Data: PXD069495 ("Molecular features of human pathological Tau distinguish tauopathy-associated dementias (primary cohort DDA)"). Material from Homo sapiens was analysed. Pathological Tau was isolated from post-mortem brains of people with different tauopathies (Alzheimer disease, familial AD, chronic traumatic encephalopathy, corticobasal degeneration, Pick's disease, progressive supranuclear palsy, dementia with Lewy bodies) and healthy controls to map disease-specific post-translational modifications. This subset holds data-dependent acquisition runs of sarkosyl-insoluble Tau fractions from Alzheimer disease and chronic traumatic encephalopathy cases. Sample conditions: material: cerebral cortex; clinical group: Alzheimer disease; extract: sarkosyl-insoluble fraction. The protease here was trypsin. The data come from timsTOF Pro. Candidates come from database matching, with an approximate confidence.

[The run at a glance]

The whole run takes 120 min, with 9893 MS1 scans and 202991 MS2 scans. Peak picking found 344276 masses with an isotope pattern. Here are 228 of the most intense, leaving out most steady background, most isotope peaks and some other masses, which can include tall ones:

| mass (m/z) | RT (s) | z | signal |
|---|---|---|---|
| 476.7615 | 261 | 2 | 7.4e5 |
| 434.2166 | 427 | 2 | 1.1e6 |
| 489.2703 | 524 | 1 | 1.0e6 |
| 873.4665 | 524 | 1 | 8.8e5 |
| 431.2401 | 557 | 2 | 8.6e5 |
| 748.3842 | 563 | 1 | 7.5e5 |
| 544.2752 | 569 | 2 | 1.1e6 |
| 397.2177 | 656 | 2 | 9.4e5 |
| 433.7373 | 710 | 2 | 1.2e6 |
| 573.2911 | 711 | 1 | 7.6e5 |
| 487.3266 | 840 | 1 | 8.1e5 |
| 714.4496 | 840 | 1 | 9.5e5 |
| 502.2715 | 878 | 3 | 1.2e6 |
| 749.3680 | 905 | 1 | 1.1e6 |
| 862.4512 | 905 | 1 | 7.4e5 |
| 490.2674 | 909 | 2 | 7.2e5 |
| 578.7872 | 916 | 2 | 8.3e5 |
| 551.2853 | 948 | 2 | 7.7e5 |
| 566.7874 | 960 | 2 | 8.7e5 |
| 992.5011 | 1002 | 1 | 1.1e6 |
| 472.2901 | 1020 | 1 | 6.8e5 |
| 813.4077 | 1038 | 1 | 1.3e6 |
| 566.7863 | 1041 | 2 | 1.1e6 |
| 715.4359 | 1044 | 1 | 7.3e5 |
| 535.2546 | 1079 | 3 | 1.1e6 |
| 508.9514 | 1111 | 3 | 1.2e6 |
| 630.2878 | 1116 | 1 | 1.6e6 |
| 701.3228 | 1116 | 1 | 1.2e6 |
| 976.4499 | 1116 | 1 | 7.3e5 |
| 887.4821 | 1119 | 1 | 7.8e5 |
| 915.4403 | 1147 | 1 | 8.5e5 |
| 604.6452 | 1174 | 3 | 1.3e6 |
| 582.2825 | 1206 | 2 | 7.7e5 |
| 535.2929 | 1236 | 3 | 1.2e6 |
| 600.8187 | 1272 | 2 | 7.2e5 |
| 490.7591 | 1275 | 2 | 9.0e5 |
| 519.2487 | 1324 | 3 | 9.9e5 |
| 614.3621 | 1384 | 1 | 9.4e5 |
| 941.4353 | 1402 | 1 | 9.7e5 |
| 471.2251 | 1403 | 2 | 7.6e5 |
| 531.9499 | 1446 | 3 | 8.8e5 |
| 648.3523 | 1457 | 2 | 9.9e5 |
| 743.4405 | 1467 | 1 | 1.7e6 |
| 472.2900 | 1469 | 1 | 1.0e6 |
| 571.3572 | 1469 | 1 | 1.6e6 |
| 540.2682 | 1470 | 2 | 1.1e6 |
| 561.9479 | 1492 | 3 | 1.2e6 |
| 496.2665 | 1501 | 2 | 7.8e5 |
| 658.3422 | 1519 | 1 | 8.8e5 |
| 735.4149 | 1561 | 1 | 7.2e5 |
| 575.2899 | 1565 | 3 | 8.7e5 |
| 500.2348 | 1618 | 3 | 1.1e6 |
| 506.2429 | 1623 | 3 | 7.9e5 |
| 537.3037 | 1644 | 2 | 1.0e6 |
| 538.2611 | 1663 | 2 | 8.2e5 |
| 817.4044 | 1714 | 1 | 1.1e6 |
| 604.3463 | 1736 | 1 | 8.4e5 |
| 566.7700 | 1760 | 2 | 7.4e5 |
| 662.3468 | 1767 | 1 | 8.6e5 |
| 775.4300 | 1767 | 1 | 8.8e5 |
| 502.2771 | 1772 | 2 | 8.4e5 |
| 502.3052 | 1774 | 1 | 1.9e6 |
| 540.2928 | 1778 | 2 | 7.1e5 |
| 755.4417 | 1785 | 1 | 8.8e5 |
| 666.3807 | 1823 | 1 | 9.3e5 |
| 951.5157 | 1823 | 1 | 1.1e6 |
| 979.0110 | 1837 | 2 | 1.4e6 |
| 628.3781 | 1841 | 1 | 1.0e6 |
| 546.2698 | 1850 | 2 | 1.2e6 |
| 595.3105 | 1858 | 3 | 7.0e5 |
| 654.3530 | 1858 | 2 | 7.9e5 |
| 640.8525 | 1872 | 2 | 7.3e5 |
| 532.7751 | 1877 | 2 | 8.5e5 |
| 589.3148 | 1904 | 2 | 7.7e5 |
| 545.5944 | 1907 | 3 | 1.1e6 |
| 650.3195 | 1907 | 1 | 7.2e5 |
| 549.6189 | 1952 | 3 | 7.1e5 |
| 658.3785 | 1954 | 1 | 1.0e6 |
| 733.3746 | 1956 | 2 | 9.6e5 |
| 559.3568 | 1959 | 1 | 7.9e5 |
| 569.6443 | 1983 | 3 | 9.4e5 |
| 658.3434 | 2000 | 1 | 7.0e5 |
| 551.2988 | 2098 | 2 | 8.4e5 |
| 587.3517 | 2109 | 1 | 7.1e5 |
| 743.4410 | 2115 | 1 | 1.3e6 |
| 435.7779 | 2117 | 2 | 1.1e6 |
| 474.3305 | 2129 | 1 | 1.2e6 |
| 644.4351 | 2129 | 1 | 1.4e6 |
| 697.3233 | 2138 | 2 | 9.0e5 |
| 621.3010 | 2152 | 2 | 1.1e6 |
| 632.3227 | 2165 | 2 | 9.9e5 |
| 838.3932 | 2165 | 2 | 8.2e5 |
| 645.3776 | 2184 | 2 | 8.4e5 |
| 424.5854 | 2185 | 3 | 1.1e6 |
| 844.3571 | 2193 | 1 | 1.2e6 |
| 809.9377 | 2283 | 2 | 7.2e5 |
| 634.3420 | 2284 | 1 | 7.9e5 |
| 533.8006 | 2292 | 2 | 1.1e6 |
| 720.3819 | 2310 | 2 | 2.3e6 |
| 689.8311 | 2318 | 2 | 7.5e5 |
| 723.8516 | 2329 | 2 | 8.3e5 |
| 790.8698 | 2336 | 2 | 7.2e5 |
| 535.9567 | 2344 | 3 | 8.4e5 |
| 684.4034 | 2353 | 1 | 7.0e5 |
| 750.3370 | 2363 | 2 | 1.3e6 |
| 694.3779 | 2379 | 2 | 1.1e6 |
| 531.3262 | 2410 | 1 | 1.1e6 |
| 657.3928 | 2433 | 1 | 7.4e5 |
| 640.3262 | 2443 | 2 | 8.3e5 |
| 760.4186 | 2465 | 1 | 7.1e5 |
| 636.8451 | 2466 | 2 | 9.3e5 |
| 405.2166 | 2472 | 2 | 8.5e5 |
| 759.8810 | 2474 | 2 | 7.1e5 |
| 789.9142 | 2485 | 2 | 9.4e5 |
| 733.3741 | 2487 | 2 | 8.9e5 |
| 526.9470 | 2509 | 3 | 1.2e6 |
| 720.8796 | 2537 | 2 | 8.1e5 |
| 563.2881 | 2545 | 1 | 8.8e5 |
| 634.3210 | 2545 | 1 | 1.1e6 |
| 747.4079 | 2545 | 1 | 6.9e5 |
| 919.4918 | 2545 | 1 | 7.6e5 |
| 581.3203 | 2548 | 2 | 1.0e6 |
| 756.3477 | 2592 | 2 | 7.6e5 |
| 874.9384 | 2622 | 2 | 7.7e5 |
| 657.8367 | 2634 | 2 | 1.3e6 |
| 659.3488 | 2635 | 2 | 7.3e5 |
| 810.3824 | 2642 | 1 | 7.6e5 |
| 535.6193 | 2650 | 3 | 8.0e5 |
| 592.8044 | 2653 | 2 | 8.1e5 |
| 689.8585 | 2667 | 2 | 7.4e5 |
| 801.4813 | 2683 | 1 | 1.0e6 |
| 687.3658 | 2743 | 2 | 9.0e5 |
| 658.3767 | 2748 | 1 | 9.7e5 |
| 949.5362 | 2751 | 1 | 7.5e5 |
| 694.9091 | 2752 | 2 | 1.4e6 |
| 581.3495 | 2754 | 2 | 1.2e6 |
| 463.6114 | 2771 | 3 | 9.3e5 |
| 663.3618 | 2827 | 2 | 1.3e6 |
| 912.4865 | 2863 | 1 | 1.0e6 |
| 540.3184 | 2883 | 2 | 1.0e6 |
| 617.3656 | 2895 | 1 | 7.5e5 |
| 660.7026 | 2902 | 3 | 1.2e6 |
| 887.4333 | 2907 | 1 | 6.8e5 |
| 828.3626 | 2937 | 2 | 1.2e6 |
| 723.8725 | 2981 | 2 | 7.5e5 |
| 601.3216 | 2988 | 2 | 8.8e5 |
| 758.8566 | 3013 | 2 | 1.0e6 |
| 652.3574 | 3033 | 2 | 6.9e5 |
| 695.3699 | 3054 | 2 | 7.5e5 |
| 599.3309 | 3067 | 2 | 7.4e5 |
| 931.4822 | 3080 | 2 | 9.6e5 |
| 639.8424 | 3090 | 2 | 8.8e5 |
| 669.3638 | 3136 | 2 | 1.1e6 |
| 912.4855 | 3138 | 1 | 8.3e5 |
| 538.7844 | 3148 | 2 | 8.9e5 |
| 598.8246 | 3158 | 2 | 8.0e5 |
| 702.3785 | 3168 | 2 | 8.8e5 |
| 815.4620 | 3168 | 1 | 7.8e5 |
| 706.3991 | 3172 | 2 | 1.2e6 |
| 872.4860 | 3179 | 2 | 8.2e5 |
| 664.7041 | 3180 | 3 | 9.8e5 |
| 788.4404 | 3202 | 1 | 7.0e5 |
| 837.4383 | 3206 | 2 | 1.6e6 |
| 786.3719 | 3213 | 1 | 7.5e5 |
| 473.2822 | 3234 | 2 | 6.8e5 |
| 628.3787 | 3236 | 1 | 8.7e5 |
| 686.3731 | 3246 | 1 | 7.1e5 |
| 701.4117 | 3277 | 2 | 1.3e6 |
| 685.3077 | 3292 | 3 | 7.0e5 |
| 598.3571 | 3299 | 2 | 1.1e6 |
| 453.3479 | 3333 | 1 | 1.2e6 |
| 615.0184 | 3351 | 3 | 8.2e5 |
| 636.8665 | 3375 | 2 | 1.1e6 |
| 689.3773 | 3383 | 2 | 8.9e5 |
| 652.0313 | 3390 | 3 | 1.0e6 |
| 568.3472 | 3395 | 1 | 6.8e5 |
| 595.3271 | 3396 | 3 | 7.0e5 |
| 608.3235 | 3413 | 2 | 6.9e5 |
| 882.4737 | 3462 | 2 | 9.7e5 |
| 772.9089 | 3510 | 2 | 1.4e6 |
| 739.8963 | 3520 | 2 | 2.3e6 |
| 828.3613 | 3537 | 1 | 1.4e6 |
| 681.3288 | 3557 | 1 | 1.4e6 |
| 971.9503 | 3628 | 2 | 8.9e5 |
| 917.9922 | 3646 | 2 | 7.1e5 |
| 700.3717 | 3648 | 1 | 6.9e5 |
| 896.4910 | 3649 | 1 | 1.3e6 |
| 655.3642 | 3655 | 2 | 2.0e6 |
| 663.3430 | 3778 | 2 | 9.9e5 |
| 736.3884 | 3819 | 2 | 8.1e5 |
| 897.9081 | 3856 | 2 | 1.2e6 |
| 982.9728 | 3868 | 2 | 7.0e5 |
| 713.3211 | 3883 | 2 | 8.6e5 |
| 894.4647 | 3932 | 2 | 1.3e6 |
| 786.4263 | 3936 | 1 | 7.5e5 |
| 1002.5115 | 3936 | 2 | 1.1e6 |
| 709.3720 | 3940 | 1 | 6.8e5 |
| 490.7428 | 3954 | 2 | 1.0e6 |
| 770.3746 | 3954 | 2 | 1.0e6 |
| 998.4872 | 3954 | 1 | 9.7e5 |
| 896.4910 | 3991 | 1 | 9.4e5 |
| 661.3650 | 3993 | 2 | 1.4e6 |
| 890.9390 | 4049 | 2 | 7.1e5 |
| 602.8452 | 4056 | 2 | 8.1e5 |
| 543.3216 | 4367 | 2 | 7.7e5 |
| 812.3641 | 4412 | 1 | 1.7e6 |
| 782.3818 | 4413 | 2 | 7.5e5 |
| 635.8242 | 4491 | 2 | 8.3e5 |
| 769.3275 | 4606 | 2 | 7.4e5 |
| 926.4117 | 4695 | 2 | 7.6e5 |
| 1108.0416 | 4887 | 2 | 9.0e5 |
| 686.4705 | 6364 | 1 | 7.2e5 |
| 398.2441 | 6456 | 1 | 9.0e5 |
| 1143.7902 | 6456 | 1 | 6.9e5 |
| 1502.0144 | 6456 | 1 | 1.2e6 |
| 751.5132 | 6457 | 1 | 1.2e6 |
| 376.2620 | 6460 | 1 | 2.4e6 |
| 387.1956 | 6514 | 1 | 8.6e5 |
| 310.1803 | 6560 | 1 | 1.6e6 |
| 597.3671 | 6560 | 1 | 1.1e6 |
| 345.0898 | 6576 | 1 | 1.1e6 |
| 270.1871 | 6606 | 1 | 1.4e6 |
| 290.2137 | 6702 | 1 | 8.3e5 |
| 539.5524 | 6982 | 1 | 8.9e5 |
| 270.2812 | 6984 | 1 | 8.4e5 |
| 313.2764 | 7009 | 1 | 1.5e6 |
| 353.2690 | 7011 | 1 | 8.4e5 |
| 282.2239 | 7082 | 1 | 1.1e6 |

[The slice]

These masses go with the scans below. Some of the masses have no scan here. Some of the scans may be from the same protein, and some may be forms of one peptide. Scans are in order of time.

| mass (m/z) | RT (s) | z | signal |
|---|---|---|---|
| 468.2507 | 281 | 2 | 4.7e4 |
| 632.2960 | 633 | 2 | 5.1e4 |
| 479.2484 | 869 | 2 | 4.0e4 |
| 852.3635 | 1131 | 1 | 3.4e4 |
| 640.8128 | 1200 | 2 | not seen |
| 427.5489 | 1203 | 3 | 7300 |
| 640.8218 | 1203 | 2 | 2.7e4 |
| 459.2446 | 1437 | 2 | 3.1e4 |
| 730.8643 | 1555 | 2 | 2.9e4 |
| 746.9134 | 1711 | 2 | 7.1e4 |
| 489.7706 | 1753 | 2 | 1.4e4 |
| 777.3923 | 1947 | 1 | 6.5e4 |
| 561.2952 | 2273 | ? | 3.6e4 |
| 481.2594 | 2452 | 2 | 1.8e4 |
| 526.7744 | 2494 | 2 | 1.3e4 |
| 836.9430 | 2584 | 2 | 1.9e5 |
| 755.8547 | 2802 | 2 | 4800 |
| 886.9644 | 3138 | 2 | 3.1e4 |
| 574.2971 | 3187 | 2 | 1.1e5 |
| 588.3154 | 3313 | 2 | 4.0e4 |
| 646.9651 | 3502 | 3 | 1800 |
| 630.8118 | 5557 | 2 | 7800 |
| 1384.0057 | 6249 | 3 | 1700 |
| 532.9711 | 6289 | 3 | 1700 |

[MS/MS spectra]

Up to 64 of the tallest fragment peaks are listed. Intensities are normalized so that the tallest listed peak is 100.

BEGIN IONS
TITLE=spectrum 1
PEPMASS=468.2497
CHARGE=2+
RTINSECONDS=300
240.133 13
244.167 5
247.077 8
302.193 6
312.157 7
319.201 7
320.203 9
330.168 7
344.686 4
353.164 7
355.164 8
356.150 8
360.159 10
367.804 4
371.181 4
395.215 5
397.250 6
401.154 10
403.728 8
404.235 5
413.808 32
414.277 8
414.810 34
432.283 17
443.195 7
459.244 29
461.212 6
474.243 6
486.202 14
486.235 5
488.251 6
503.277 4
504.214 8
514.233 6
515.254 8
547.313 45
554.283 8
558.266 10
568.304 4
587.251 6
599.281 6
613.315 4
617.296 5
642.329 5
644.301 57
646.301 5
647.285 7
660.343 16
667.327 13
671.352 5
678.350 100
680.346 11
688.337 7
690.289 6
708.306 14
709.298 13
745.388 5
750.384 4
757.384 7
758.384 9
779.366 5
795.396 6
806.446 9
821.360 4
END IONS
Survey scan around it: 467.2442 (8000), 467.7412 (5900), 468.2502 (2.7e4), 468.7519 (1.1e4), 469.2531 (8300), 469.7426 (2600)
Peak identities:
319.201	y3
432.283	y4
547.313	y5
678.350	y6
806.446	y7
403.728	y7(2+)
504.214	b4
617.296	b5
414.277	y4-H2O
660.343	y6-H2O
395.215	y7-NH3(2+)
240.133	b2-H2O
371.181	b3-H2O
486.202	b4-H2O
599.281	b5-H2O
459.244	precursor-H2O(2+)
247.077	internal MD
312.157	internal DLT-H2O
330.168	internal DLT
360.159	internal MDL
488.251	internal KMDL
Call: EKMDLTAK
Match confidence: high, 99%
Protein: Malate dehydrogenase, cytoplasmic (MDH1, P40925)

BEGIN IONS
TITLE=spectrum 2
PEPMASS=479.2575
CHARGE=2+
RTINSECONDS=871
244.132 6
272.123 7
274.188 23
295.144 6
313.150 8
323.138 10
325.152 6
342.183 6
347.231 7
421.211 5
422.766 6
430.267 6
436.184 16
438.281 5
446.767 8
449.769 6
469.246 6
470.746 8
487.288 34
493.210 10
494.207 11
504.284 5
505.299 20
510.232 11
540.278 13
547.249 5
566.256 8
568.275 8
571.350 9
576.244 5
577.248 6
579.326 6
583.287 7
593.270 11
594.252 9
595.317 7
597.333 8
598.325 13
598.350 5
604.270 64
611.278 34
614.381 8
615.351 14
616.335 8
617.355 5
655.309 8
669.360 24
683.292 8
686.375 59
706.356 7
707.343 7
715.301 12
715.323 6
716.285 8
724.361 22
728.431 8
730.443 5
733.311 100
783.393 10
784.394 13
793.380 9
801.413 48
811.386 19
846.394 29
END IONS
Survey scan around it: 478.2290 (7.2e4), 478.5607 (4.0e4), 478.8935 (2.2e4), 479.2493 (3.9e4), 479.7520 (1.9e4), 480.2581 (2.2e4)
Peak identities:
347.231	y3
430.267	y4
487.288	y5
615.351	y6
686.375	y7
801.413	y8
272.123	b3
611.278	b7
724.361	b8
811.386	b9
597.333	y6-H2O
598.325	y6-NH3
669.360	y7-NH3
783.393	y8-H2O
784.394	y8-NH3
325.152	b4-H2O
510.232	b6-H2O
593.270	b7-H2O
594.252	b7-NH3
706.356	b8-H2O
707.343	b8-NH3
793.380	b9-H2O
244.132	a3
583.287	a7
470.746	precursor-NH3(2+)
Call: GVDAQGT(-18.01)LSK
Match confidence: medium, 75%
Protein: Myelin basic protein (MBP, P02686), if the peptide is right

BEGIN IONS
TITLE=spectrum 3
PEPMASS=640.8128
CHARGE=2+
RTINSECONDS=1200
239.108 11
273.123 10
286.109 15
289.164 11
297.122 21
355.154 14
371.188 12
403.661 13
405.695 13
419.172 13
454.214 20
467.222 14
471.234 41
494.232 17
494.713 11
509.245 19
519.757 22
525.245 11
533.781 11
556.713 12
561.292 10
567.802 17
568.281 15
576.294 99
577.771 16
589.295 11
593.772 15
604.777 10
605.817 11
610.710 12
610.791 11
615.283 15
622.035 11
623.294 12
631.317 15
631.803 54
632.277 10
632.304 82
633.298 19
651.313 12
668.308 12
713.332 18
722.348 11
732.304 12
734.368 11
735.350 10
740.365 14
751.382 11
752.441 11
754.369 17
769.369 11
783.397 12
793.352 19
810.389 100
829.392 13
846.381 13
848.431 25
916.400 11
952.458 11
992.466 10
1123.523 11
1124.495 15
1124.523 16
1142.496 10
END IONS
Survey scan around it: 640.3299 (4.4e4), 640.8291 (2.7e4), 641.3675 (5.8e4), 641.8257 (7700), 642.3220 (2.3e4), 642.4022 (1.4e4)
Peak identities:
289.164	y3
509.245	y5
713.332	y7
810.389	y8
405.695	y8(2+)
576.294	y11(2+)
471.234	b4
568.281	b5
829.392	b8
992.466	b9
525.245	b10(2+)
793.352	y8-NH3
297.122	b3-H2O
754.369	b7-H2O
631.803	precursor-H2O(2+)
632.304	precursor-NH3(2+)
Call: EGQRPGFGYGGR
Match confidence: high, 99%
Protein: Myelin basic protein (MBP, P02686)

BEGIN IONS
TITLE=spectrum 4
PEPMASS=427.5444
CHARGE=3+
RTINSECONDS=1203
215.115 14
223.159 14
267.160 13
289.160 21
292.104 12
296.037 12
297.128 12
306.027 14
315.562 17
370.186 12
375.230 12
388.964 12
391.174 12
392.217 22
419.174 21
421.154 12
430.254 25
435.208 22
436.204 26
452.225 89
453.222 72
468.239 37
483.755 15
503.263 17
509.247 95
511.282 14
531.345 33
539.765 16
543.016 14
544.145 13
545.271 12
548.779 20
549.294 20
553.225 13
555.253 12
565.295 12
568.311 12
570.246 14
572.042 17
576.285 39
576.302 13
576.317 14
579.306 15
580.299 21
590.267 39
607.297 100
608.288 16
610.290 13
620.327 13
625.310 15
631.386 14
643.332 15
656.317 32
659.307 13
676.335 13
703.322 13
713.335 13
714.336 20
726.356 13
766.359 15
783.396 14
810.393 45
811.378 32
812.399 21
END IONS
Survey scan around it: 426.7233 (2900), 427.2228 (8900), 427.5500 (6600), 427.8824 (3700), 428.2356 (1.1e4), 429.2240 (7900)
The same neutral mass as scan 3, at another charge and at about the same time. Shared peaks include that scan's y3, y5, y7, y8 and y11(2+).
Peak identities:
289.160	y3
452.225	y4
509.247	y5
656.317	y6
713.335	y7
810.393	y8
483.755	y9(2+)
576.285	y11(2+)
625.310	b6
215.115	y2-NH3
453.222	b4-H2O
607.297	b6-H2O
608.288	b6-NH3
811.378	b8-H2O
Call: EGQRPGFGYGGR
Match confidence: high, 99%
Protein: Myelin basic protein (MBP, P02686)

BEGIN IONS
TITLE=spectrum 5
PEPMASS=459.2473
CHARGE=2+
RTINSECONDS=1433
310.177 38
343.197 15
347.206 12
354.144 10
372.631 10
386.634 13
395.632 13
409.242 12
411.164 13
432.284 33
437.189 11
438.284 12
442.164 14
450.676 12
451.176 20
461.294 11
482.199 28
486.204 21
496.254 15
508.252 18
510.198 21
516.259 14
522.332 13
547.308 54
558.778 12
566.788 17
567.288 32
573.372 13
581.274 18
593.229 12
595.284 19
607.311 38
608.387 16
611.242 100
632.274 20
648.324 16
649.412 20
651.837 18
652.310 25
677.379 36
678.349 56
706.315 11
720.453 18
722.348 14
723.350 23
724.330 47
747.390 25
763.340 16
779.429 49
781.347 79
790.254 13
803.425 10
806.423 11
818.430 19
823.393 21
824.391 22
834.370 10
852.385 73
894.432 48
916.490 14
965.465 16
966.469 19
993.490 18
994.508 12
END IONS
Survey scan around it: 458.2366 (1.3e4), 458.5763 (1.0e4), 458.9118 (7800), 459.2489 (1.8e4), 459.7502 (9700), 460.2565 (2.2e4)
Peak identities: none
Call: no peptide assigned

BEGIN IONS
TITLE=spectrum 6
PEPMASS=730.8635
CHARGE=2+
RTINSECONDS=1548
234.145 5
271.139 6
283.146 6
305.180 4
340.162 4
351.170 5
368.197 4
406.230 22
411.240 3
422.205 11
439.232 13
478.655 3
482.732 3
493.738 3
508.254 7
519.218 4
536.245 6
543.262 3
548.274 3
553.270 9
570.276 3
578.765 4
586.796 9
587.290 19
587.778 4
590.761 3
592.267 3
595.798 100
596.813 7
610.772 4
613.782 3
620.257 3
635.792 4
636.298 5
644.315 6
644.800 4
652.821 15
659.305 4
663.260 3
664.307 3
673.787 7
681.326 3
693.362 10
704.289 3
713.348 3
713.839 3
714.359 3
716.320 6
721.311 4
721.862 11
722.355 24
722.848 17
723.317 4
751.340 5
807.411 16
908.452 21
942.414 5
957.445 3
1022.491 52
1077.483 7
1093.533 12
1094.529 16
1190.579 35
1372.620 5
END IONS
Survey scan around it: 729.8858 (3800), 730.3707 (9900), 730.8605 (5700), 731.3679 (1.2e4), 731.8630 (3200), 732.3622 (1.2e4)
Peak identities:
234.145	y2
305.180	y3
406.230	y4
693.362	y6
807.411	y7
908.452	y8
1022.491	y9
1093.533	y10
1190.579	y11
595.798	y11(2+)
652.821	y12(2+)
681.326	y13(2+)
271.139	b3
368.197	b4
439.232	b5
553.270	b6
942.414	b9
586.796	y11-H2O(2+)
587.290	y11-NH3(2+)
644.315	y12-NH3(2+)
351.170	b4-NH3
422.205	b5-NH3
536.245	b6-NH3
636.298	b7-H2O
751.340	b8-NH3
721.862	precursor-H2O(2+)
722.355	precursor-NH3(2+)
340.162	internal GNPA
1094.529	y10 M+1
Call: VGNPANTNC(+71.04)LTASK
Match confidence: high, 99%
Protein: Malate dehydrogenase, cytoplasmic (MDH1, P40925)

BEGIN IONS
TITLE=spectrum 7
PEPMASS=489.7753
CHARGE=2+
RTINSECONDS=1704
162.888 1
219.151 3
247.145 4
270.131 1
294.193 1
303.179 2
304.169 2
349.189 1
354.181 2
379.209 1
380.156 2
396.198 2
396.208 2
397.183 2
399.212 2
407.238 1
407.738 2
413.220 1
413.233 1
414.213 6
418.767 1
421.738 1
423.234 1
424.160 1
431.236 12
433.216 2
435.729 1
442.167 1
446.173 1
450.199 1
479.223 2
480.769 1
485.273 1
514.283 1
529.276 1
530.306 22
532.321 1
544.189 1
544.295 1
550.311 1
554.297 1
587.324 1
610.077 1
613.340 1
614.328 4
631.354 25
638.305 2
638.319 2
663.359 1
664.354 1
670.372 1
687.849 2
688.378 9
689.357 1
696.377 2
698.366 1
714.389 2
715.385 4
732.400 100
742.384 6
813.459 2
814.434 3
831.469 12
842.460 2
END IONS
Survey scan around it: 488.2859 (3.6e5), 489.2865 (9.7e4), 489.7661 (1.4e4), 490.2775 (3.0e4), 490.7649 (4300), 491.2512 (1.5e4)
Peak identities:
303.179	y2
431.236	y3
530.306	y4
631.354	y5
732.400	y6
831.469	y7
247.145	b2
414.213	y3-NH3
613.340	y5-H2O
614.328	y5-NH3
714.389	y6-H2O
813.459	y7-H2O
407.238	y7-H2O(2+)
219.151	a2
480.769	precursor-H2O(2+)
Call: FVTTVQQR
Match confidence: high, 99%
Protein: Malate dehydrogenase, cytoplasmic (MDH1, P40925)

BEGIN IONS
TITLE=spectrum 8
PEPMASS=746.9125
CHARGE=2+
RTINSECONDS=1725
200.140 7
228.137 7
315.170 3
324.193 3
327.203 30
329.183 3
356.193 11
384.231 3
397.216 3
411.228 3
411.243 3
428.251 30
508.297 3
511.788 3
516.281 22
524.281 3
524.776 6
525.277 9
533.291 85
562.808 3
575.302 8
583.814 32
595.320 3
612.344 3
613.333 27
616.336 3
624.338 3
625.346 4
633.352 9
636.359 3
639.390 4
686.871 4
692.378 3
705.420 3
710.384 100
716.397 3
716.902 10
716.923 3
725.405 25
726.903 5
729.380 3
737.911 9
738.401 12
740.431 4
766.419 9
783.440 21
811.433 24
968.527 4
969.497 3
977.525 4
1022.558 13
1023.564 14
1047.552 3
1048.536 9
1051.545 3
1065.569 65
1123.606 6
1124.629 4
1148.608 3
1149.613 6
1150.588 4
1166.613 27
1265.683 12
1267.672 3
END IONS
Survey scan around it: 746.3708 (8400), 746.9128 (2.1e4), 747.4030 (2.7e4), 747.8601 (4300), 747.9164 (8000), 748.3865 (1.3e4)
Peak identities:
516.281	y5
613.333	y6
710.384	y7
811.433	y8
968.527	y9
1065.569	y10
533.291	y10(2+)
1166.613	y11
583.814	y11(2+)
1265.683	y12
633.352	y12(2+)
228.137	b2
327.203	b3
428.251	b4
783.440	b7
315.170	y3-NH3
595.320	y6-H2O
692.378	y7-H2O
397.216	y8-H2O(2+)
1047.552	y10-H2O
1048.536	y10-NH3
524.281	y10-H2O(2+)
524.776	y10-NH3(2+)
1148.608	y11-H2O
1149.613	y11-NH3
575.302	y11-NH3(2+)
624.338	y12-H2O(2+)
411.228	b4-NH3
766.419	b7-NH3
200.140	a2
737.911	precursor-H2O(2+)
738.401	precursor-NH3(2+)
356.193	internal TPR(+0.98)
Call: NIVTPR(+0.98)TPPPSQGK
Match confidence: fairly high, 90%
Protein: Myelin basic protein (MBP, P02686)

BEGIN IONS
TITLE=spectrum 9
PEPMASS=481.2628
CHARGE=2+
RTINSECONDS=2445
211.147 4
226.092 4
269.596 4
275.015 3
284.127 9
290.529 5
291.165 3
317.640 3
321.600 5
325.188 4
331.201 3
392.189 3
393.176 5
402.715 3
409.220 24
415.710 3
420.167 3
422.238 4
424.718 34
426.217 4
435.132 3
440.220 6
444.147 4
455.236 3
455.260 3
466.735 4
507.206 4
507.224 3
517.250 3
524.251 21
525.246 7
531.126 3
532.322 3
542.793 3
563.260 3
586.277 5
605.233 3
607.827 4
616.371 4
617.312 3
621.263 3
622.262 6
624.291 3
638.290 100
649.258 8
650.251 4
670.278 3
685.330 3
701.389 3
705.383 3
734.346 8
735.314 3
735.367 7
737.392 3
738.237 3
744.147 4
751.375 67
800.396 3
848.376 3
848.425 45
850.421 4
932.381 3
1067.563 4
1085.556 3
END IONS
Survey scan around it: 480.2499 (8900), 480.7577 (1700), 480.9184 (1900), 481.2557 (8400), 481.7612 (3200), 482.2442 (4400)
Peak identities:
409.220	y3
524.251	y4
638.290	y5
751.375	y6
848.425	y7
424.718	y7(2+)
211.147	b2
507.224	y4-NH3
621.263	y5-NH3
734.346	y6-NH3
415.710	y7-H2O(2+)
325.188	internal PIN
Call: LPINDFSR
Match confidence: high, 99%
Protein: Malate dehydrogenase, cytoplasmic (MDH1, P40925)

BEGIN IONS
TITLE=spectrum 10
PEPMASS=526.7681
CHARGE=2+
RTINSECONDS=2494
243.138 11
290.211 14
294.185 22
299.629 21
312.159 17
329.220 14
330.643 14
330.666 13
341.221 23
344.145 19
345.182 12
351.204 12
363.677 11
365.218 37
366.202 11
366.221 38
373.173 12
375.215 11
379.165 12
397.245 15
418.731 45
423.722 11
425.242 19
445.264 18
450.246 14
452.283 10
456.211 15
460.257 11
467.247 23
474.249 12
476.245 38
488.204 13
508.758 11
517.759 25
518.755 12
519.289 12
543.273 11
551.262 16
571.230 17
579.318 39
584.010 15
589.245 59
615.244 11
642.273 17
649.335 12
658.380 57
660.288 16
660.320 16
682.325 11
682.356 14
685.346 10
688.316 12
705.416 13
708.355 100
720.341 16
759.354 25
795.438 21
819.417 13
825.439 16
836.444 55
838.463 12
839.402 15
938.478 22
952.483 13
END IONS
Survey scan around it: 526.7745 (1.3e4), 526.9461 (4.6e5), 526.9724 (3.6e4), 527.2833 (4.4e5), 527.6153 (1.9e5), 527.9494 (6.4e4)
Peak identities:
294.185	y2
365.218	y3
579.318	y5
708.355	y6
836.444	y7
418.731	y7(2+)
476.245	y8(2+)
345.182	b3
589.245	b5
688.316	b6
759.354	b7
819.417	y7-NH3
456.211	b4-H2O
571.230	b5-H2O
660.320	a6
517.759	precursor-H2O(2+)
344.145	internal EDV
373.173	internal DKE
Call: TDKEDVAFK
Match confidence: high, 99%
Protein: Malate dehydrogenase, cytoplasmic (MDH1, P40925)

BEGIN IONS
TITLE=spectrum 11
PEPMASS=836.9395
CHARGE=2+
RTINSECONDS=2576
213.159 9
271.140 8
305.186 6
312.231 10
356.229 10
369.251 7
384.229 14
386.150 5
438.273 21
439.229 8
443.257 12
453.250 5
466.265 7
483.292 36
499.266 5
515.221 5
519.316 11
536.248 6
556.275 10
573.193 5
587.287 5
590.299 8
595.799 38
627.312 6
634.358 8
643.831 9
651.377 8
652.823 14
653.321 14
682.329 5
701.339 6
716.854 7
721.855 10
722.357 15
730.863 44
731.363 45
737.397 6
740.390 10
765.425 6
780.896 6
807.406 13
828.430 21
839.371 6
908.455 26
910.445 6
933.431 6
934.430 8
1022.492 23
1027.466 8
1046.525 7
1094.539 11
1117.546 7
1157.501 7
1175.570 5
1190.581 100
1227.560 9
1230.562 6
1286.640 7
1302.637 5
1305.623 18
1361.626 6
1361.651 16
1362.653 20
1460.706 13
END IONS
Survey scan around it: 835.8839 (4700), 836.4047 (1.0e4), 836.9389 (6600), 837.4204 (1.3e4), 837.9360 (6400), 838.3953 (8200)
Relative to scan 6, the neutral mass is about 212.15 Da heavier. The peaks in common include that scan's y3, y7, y8, y9, y11, y11(2+) and y12(2+). Shifted by that mass: scan 6's b3 to 483.292 (b5 here), b5 to 651.377 (b7 here), b6 to 765.425 (b8 here).
Peak identities:
305.186	y3
519.316	y5
807.406	y7
908.455	y8
1022.492	y9
1190.581	y11
595.799	y11(2+)
652.823	y12(2+)
1361.651	y13
1460.706	y14
730.863	y14(2+)
213.159	b2
312.231	b3
369.251	b4
483.292	b5
651.377	b7
765.425	b8
587.287	y11-NH3(2+)
1286.640	y12-H2O
721.855	y14-H2O(2+)
722.357	y14-NH3(2+)
466.265	b5-NH3
634.358	b7-NH3
828.430	precursor-NH3(2+)
271.140	internal VGN
653.321	y12(2+) M+1
731.363	y14(2+) M+1
1362.653	y13 M+1
Call: IVVGNPANTNC(+71.04)LTASK
Match confidence: high, 99%
Protein: Malate dehydrogenase, cytoplasmic (MDH1, P40925)

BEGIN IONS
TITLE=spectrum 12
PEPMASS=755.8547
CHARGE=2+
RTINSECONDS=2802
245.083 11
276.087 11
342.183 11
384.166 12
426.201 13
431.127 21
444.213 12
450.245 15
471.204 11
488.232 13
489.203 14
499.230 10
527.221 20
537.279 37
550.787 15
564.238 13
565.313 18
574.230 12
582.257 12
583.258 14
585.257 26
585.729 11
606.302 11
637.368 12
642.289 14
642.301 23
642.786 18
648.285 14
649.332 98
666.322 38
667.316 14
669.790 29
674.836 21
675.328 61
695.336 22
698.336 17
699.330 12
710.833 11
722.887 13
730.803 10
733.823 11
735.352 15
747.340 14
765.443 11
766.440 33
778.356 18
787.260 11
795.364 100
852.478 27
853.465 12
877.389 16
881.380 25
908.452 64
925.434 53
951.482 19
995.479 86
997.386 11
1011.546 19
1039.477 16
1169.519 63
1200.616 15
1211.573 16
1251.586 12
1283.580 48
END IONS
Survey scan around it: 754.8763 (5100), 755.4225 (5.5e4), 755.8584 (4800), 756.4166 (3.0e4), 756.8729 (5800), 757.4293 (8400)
Peak identities:
450.245	y3
537.279	y4
666.322	y5
795.364	y6
908.452	y7
995.479	y8
1169.519	y9
585.257	y9(2+)
1283.580	y10
642.289	y10(2+)
342.183	b3
698.336	b6-H2O
747.340	precursor-NH3(2+)
642.786	y10(2+) M+1
Call: NINC(+71.04)SIEESFQR
Match confidence: high, 99%
Protein: Hydroxymethylglutaryl-CoA lyase, mitochondrial (HMGCL, P35914)

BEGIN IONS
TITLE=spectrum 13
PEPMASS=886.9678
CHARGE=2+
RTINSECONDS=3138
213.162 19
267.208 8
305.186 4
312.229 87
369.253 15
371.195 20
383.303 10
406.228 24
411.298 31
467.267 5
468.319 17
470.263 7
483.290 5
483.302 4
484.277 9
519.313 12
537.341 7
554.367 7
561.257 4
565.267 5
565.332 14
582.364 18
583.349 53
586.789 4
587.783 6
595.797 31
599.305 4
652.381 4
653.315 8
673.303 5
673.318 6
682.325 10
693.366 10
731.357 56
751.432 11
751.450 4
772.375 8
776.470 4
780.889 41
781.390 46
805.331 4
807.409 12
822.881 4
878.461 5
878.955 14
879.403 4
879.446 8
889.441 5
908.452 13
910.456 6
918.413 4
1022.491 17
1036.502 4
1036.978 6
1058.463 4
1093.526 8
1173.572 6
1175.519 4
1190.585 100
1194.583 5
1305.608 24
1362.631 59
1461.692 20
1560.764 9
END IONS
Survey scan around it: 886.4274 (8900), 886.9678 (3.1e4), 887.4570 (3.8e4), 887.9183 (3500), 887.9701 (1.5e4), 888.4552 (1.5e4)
Relative to scan 11, this peptide measures about 100.06 Da heavier. Recurring here: that scan's y3, y5, y7, y8, y9, y11 and y11(2+). Moved by the same mass, divided by the ion's charge: that scan's b5 to 583.349 (b6 here), b7 to 751.432 (b8 here), y13 to 1461.692 (y14 here), y14 to 1560.764 (y15 here), y14(2+) to 780.889 (y15(2+) here).
Peak identities:
305.186	y3
406.228	y4
519.313	y5
693.366	y6
807.409	y7
908.452	y8
1022.491	y9
1093.526	y10
1190.585	y11
595.797	y11(2+)
1305.608	y12
653.315	y12(2+)
1362.631	y13
1461.692	y14
731.357	y14(2+)
1560.764	y15
780.889	y15(2+)
213.162	b2
312.229	b3
411.298	b4
468.319	b5
583.349	b6
751.432	b8
1173.572	y11-NH3
586.789	y11-H2O(2+)
673.303	y13-NH3(2+)
772.375	y15-NH3(2+)
565.332	b6-H2O
383.303	a4
878.461	precursor-NH3(2+)
369.253	internal IVVG
371.195	internal VVGN(+0.98)
781.390	y15(2+) M+1
Call: VIVVGN(+0.98)PANTNC(+71.04)LTASK
Match confidence: high, 99%
Protein: Malate dehydrogenase, cytoplasmic (MDH1, P40925)

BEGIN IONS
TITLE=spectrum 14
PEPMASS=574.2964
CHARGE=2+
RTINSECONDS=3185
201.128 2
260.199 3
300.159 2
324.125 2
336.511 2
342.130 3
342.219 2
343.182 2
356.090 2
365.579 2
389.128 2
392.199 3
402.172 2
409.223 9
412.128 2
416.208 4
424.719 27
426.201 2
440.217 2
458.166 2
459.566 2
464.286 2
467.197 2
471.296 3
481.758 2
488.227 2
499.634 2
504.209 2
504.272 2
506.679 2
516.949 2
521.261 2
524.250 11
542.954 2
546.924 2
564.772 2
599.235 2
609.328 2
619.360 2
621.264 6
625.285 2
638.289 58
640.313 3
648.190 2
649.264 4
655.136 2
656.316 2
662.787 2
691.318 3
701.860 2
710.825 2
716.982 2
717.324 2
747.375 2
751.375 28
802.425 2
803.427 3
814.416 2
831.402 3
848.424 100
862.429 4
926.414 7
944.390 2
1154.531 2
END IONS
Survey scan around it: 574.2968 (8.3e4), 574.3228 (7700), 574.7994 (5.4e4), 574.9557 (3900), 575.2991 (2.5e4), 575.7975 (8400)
Compared with scan 9, this peptide measures about 186.07 Da heavier. The peaks in common include that scan's y3, y4, y5, y6, y7 and y7(2+).
Peak identities:
409.223	y3
524.250	y4
638.289	y5
751.375	y6
848.424	y7
424.719	y7(2+)
300.159	b3
392.199	y3-NH3
621.264	y5-NH3
831.402	y7-NH3
416.208	y7-NH3(2+)
440.217	internal PIND
Call: EGLPINDFSR
Match confidence: high, 99%
Protein: Malate dehydrogenase, cytoplasmic (MDH1, P40925)

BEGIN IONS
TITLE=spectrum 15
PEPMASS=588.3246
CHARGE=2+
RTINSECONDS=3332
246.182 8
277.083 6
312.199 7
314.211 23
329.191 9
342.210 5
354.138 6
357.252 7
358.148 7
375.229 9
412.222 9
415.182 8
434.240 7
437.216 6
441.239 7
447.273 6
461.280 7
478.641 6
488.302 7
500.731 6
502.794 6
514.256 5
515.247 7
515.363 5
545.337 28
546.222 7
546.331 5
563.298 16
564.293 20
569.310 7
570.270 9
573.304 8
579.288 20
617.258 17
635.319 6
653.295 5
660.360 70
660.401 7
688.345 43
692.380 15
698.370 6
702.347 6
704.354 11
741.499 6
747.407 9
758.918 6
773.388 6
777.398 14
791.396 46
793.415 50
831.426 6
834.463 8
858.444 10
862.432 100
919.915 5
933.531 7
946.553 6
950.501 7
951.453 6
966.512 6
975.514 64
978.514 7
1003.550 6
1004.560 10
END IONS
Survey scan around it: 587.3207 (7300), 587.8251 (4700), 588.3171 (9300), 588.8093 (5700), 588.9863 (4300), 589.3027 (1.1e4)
Peak identities:
246.182	y2
375.229	y3
488.302	y4
545.337	y5
660.360	y6
791.396	y7
862.432	y8
975.514	y9
314.211	b3
688.345	b7
773.388	y7-H2O
415.182	internal N(+0.98)GIE
Call: TVIAMN(+0.98)GIEVK
Match confidence: high, 99%
Protein: Breakpoint cluster region protein (BCR, P11274)

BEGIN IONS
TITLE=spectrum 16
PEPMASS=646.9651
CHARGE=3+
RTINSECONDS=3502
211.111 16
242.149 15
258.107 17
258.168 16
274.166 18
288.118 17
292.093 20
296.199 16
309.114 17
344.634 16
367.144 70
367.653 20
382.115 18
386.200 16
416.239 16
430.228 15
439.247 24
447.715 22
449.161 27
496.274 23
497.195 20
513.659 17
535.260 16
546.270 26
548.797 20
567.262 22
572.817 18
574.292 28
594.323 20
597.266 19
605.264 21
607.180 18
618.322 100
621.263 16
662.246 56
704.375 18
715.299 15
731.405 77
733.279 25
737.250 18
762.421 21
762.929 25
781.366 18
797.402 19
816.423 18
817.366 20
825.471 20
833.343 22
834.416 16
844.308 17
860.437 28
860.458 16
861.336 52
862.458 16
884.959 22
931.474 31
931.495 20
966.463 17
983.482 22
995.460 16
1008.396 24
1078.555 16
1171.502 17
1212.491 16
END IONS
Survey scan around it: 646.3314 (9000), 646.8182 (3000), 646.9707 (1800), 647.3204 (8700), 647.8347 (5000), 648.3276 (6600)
Peak identities:
618.322	y5
731.405	y6
860.458	y7
931.474	y8
1078.555	y9
662.246	b5
733.279	b6
861.336	b7
1008.396	b8
844.308	b7-NH3
449.161	a3
833.343	a7
Call: C(+71.04)C(+71.04)QANAQFAEISENLR
Match confidence: fairly high, 90%
Protein: Breakpoint cluster region protein (BCR, P11274)

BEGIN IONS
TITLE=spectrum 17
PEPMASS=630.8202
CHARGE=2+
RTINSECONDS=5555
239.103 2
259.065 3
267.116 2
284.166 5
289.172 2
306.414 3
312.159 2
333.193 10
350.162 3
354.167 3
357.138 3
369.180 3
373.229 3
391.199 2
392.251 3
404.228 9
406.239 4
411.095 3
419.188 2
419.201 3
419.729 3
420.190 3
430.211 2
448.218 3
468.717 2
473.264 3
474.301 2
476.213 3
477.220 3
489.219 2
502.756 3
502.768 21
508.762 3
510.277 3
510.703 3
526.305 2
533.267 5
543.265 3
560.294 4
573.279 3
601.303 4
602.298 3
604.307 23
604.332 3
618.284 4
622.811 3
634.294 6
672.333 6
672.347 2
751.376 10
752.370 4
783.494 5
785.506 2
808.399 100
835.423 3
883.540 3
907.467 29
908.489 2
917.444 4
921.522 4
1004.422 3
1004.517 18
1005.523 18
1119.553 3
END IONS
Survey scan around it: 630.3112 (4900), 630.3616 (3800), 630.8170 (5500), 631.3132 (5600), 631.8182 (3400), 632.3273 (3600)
Peak identities:
333.193	y2
404.228	y3
533.267	y4
604.307	y5
751.376	y6
808.399	y7
907.467	y8
1004.517	y9
502.768	y9(2+)
1119.553	y10
354.167	b3
239.103	b2-H2O
601.303	internal PVGFAE
1005.523	y9 M+1
Call: (+42.01)-VDPVGFAEAWK
Match confidence: high, 99%
Protein: Breakpoint cluster region protein (BCR, P11274)

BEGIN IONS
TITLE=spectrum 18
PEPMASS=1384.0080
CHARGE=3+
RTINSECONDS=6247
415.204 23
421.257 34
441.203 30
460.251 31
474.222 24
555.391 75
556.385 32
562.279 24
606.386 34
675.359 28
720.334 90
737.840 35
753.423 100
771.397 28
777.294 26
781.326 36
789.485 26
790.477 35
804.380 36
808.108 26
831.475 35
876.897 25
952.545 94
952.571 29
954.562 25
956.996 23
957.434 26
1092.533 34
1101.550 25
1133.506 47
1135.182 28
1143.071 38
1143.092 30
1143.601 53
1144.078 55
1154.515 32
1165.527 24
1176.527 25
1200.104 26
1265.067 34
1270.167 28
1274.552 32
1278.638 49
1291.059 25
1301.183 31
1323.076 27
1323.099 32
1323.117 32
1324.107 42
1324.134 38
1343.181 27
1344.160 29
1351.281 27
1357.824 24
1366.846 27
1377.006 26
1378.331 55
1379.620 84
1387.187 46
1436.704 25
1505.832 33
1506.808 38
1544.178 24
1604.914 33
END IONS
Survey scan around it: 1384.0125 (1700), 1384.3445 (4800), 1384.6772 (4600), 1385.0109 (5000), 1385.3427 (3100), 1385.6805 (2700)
Peak identities:
555.391	y5
789.485	y7
952.545	y8
1505.832	y13
753.423	y13(2+)
1604.914	y14
831.475	y15(2+)
1143.071	y21(2+)
1343.181	y25(2+)
415.204	b3
720.334	b6
1378.331	precursor-NH3(3+)
441.203	internal PDDL
Call: DIWFGTPEGEFVSMGVISDGNSYGVPDDLLYSFPVVIK
Match confidence: fairly high, 90%
Protein: Malate dehydrogenase, cytoplasmic (MDH1, P40925)

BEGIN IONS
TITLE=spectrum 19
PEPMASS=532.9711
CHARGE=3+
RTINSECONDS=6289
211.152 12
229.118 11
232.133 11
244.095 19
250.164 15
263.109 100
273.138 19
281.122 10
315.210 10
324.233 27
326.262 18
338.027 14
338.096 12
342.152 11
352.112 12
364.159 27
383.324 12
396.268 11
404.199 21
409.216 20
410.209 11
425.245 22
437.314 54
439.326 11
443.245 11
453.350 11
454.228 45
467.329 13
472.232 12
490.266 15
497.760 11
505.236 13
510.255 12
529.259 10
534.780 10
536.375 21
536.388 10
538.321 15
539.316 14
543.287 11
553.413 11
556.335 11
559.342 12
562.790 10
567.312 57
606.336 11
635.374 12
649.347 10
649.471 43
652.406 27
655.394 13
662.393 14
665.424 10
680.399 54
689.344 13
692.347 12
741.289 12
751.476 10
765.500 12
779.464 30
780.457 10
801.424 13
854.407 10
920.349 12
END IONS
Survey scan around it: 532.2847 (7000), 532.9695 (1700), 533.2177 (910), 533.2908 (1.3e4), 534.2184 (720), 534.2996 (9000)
Peak identities:
263.109	y2
364.159	y3
244.095	b2
454.228	b4
567.312	b5
680.399	b6
779.464	b7
662.393	b6-H2O
652.406	a6
751.476	a7
437.314	internal PIIL
439.326	internal IILV
649.471	internal PIILVL
Call: DQPIILVLLDITPM(+15.99)
Match confidence: medium, 65%
Next best: DQPIILVLLDITP(+15.99)M [very low, 30%]
Too few site-determining ions to place the modification firmly.
Protein: Malate dehydrogenase, cytoplasmic (MDH1, P40925)

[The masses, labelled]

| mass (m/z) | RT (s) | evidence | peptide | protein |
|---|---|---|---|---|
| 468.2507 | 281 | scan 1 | EKMDLTAK | MDH1 |
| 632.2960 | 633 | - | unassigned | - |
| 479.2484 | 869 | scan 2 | GVDAQGT(-18.01)LSK (uncertain) | MBP, if the peptide is right |
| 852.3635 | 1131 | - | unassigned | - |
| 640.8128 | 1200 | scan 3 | EGQRPGFGYGGR | MBP |
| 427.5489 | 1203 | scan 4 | EGQRPGFGYGGR | MBP |
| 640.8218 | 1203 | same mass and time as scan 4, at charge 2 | EGQRPGFGYGGR | MBP |
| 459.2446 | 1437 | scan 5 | unassigned | - |
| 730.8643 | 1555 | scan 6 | VGNPANTNC(+71.04)LTASK | MDH1 |
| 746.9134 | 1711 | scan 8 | NIVTPR(+0.98)TPPPSQGK | MBP |
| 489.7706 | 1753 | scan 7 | FVTTVQQR | MDH1 |
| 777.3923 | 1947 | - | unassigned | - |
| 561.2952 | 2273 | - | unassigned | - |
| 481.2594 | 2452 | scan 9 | LPINDFSR | MDH1 |
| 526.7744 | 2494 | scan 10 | TDKEDVAFK | MDH1 |
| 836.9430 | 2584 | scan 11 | IVVGNPANTNC(+71.04)LTASK | MDH1 |
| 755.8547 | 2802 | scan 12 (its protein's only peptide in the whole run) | NINC(+71.04)SIEESFQR | HMGCL (rests on one peptide) |
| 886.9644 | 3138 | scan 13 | VIVVGN(+0.98)PANTNC(+71.04)LTASK | MDH1 |
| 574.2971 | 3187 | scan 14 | EGLPINDFSR | MDH1 |
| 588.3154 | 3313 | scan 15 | TVIAMN(+0.98)GIEVK | BCR |
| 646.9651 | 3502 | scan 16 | C(+71.04)C(+71.04)QANAQFAEISENLR | BCR |
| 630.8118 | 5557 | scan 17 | (+42.01)-VDPVGFAEAWK | BCR |
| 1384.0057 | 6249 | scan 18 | DIWFGTPEGEFVSMGVISDGNSYGVPDDLLYSFPVVIK | MDH1 |
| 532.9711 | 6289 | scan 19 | DQPIILVLLDITPM(+15.99) (site uncertain) | MDH1 |

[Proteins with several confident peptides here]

- Scans 1, 6, 7, 9, 10, 11, 13, 14, 18 and 19: 10 peptides of Malate dehydrogenase, cytoplasmic (MDH1, P40925). These scans cover residues 33-46, 71-79, 126-142, 223-230, 256-293 and 301-318 of its 334 residues.
- Scans 3, 4 and 8: 2 peptides of Myelin basic protein (MBP, P02686). These scans cover residues 226-239 and 253-264 of its 304 residues. Scan 2 may belong here too.
- Scans 15, 16 and 17: 3 peptides of Breakpoint cluster region protein (BCR, P11274). These scans cover residues 2-12, 608-623 and 1018-1028 of its 1271 residues.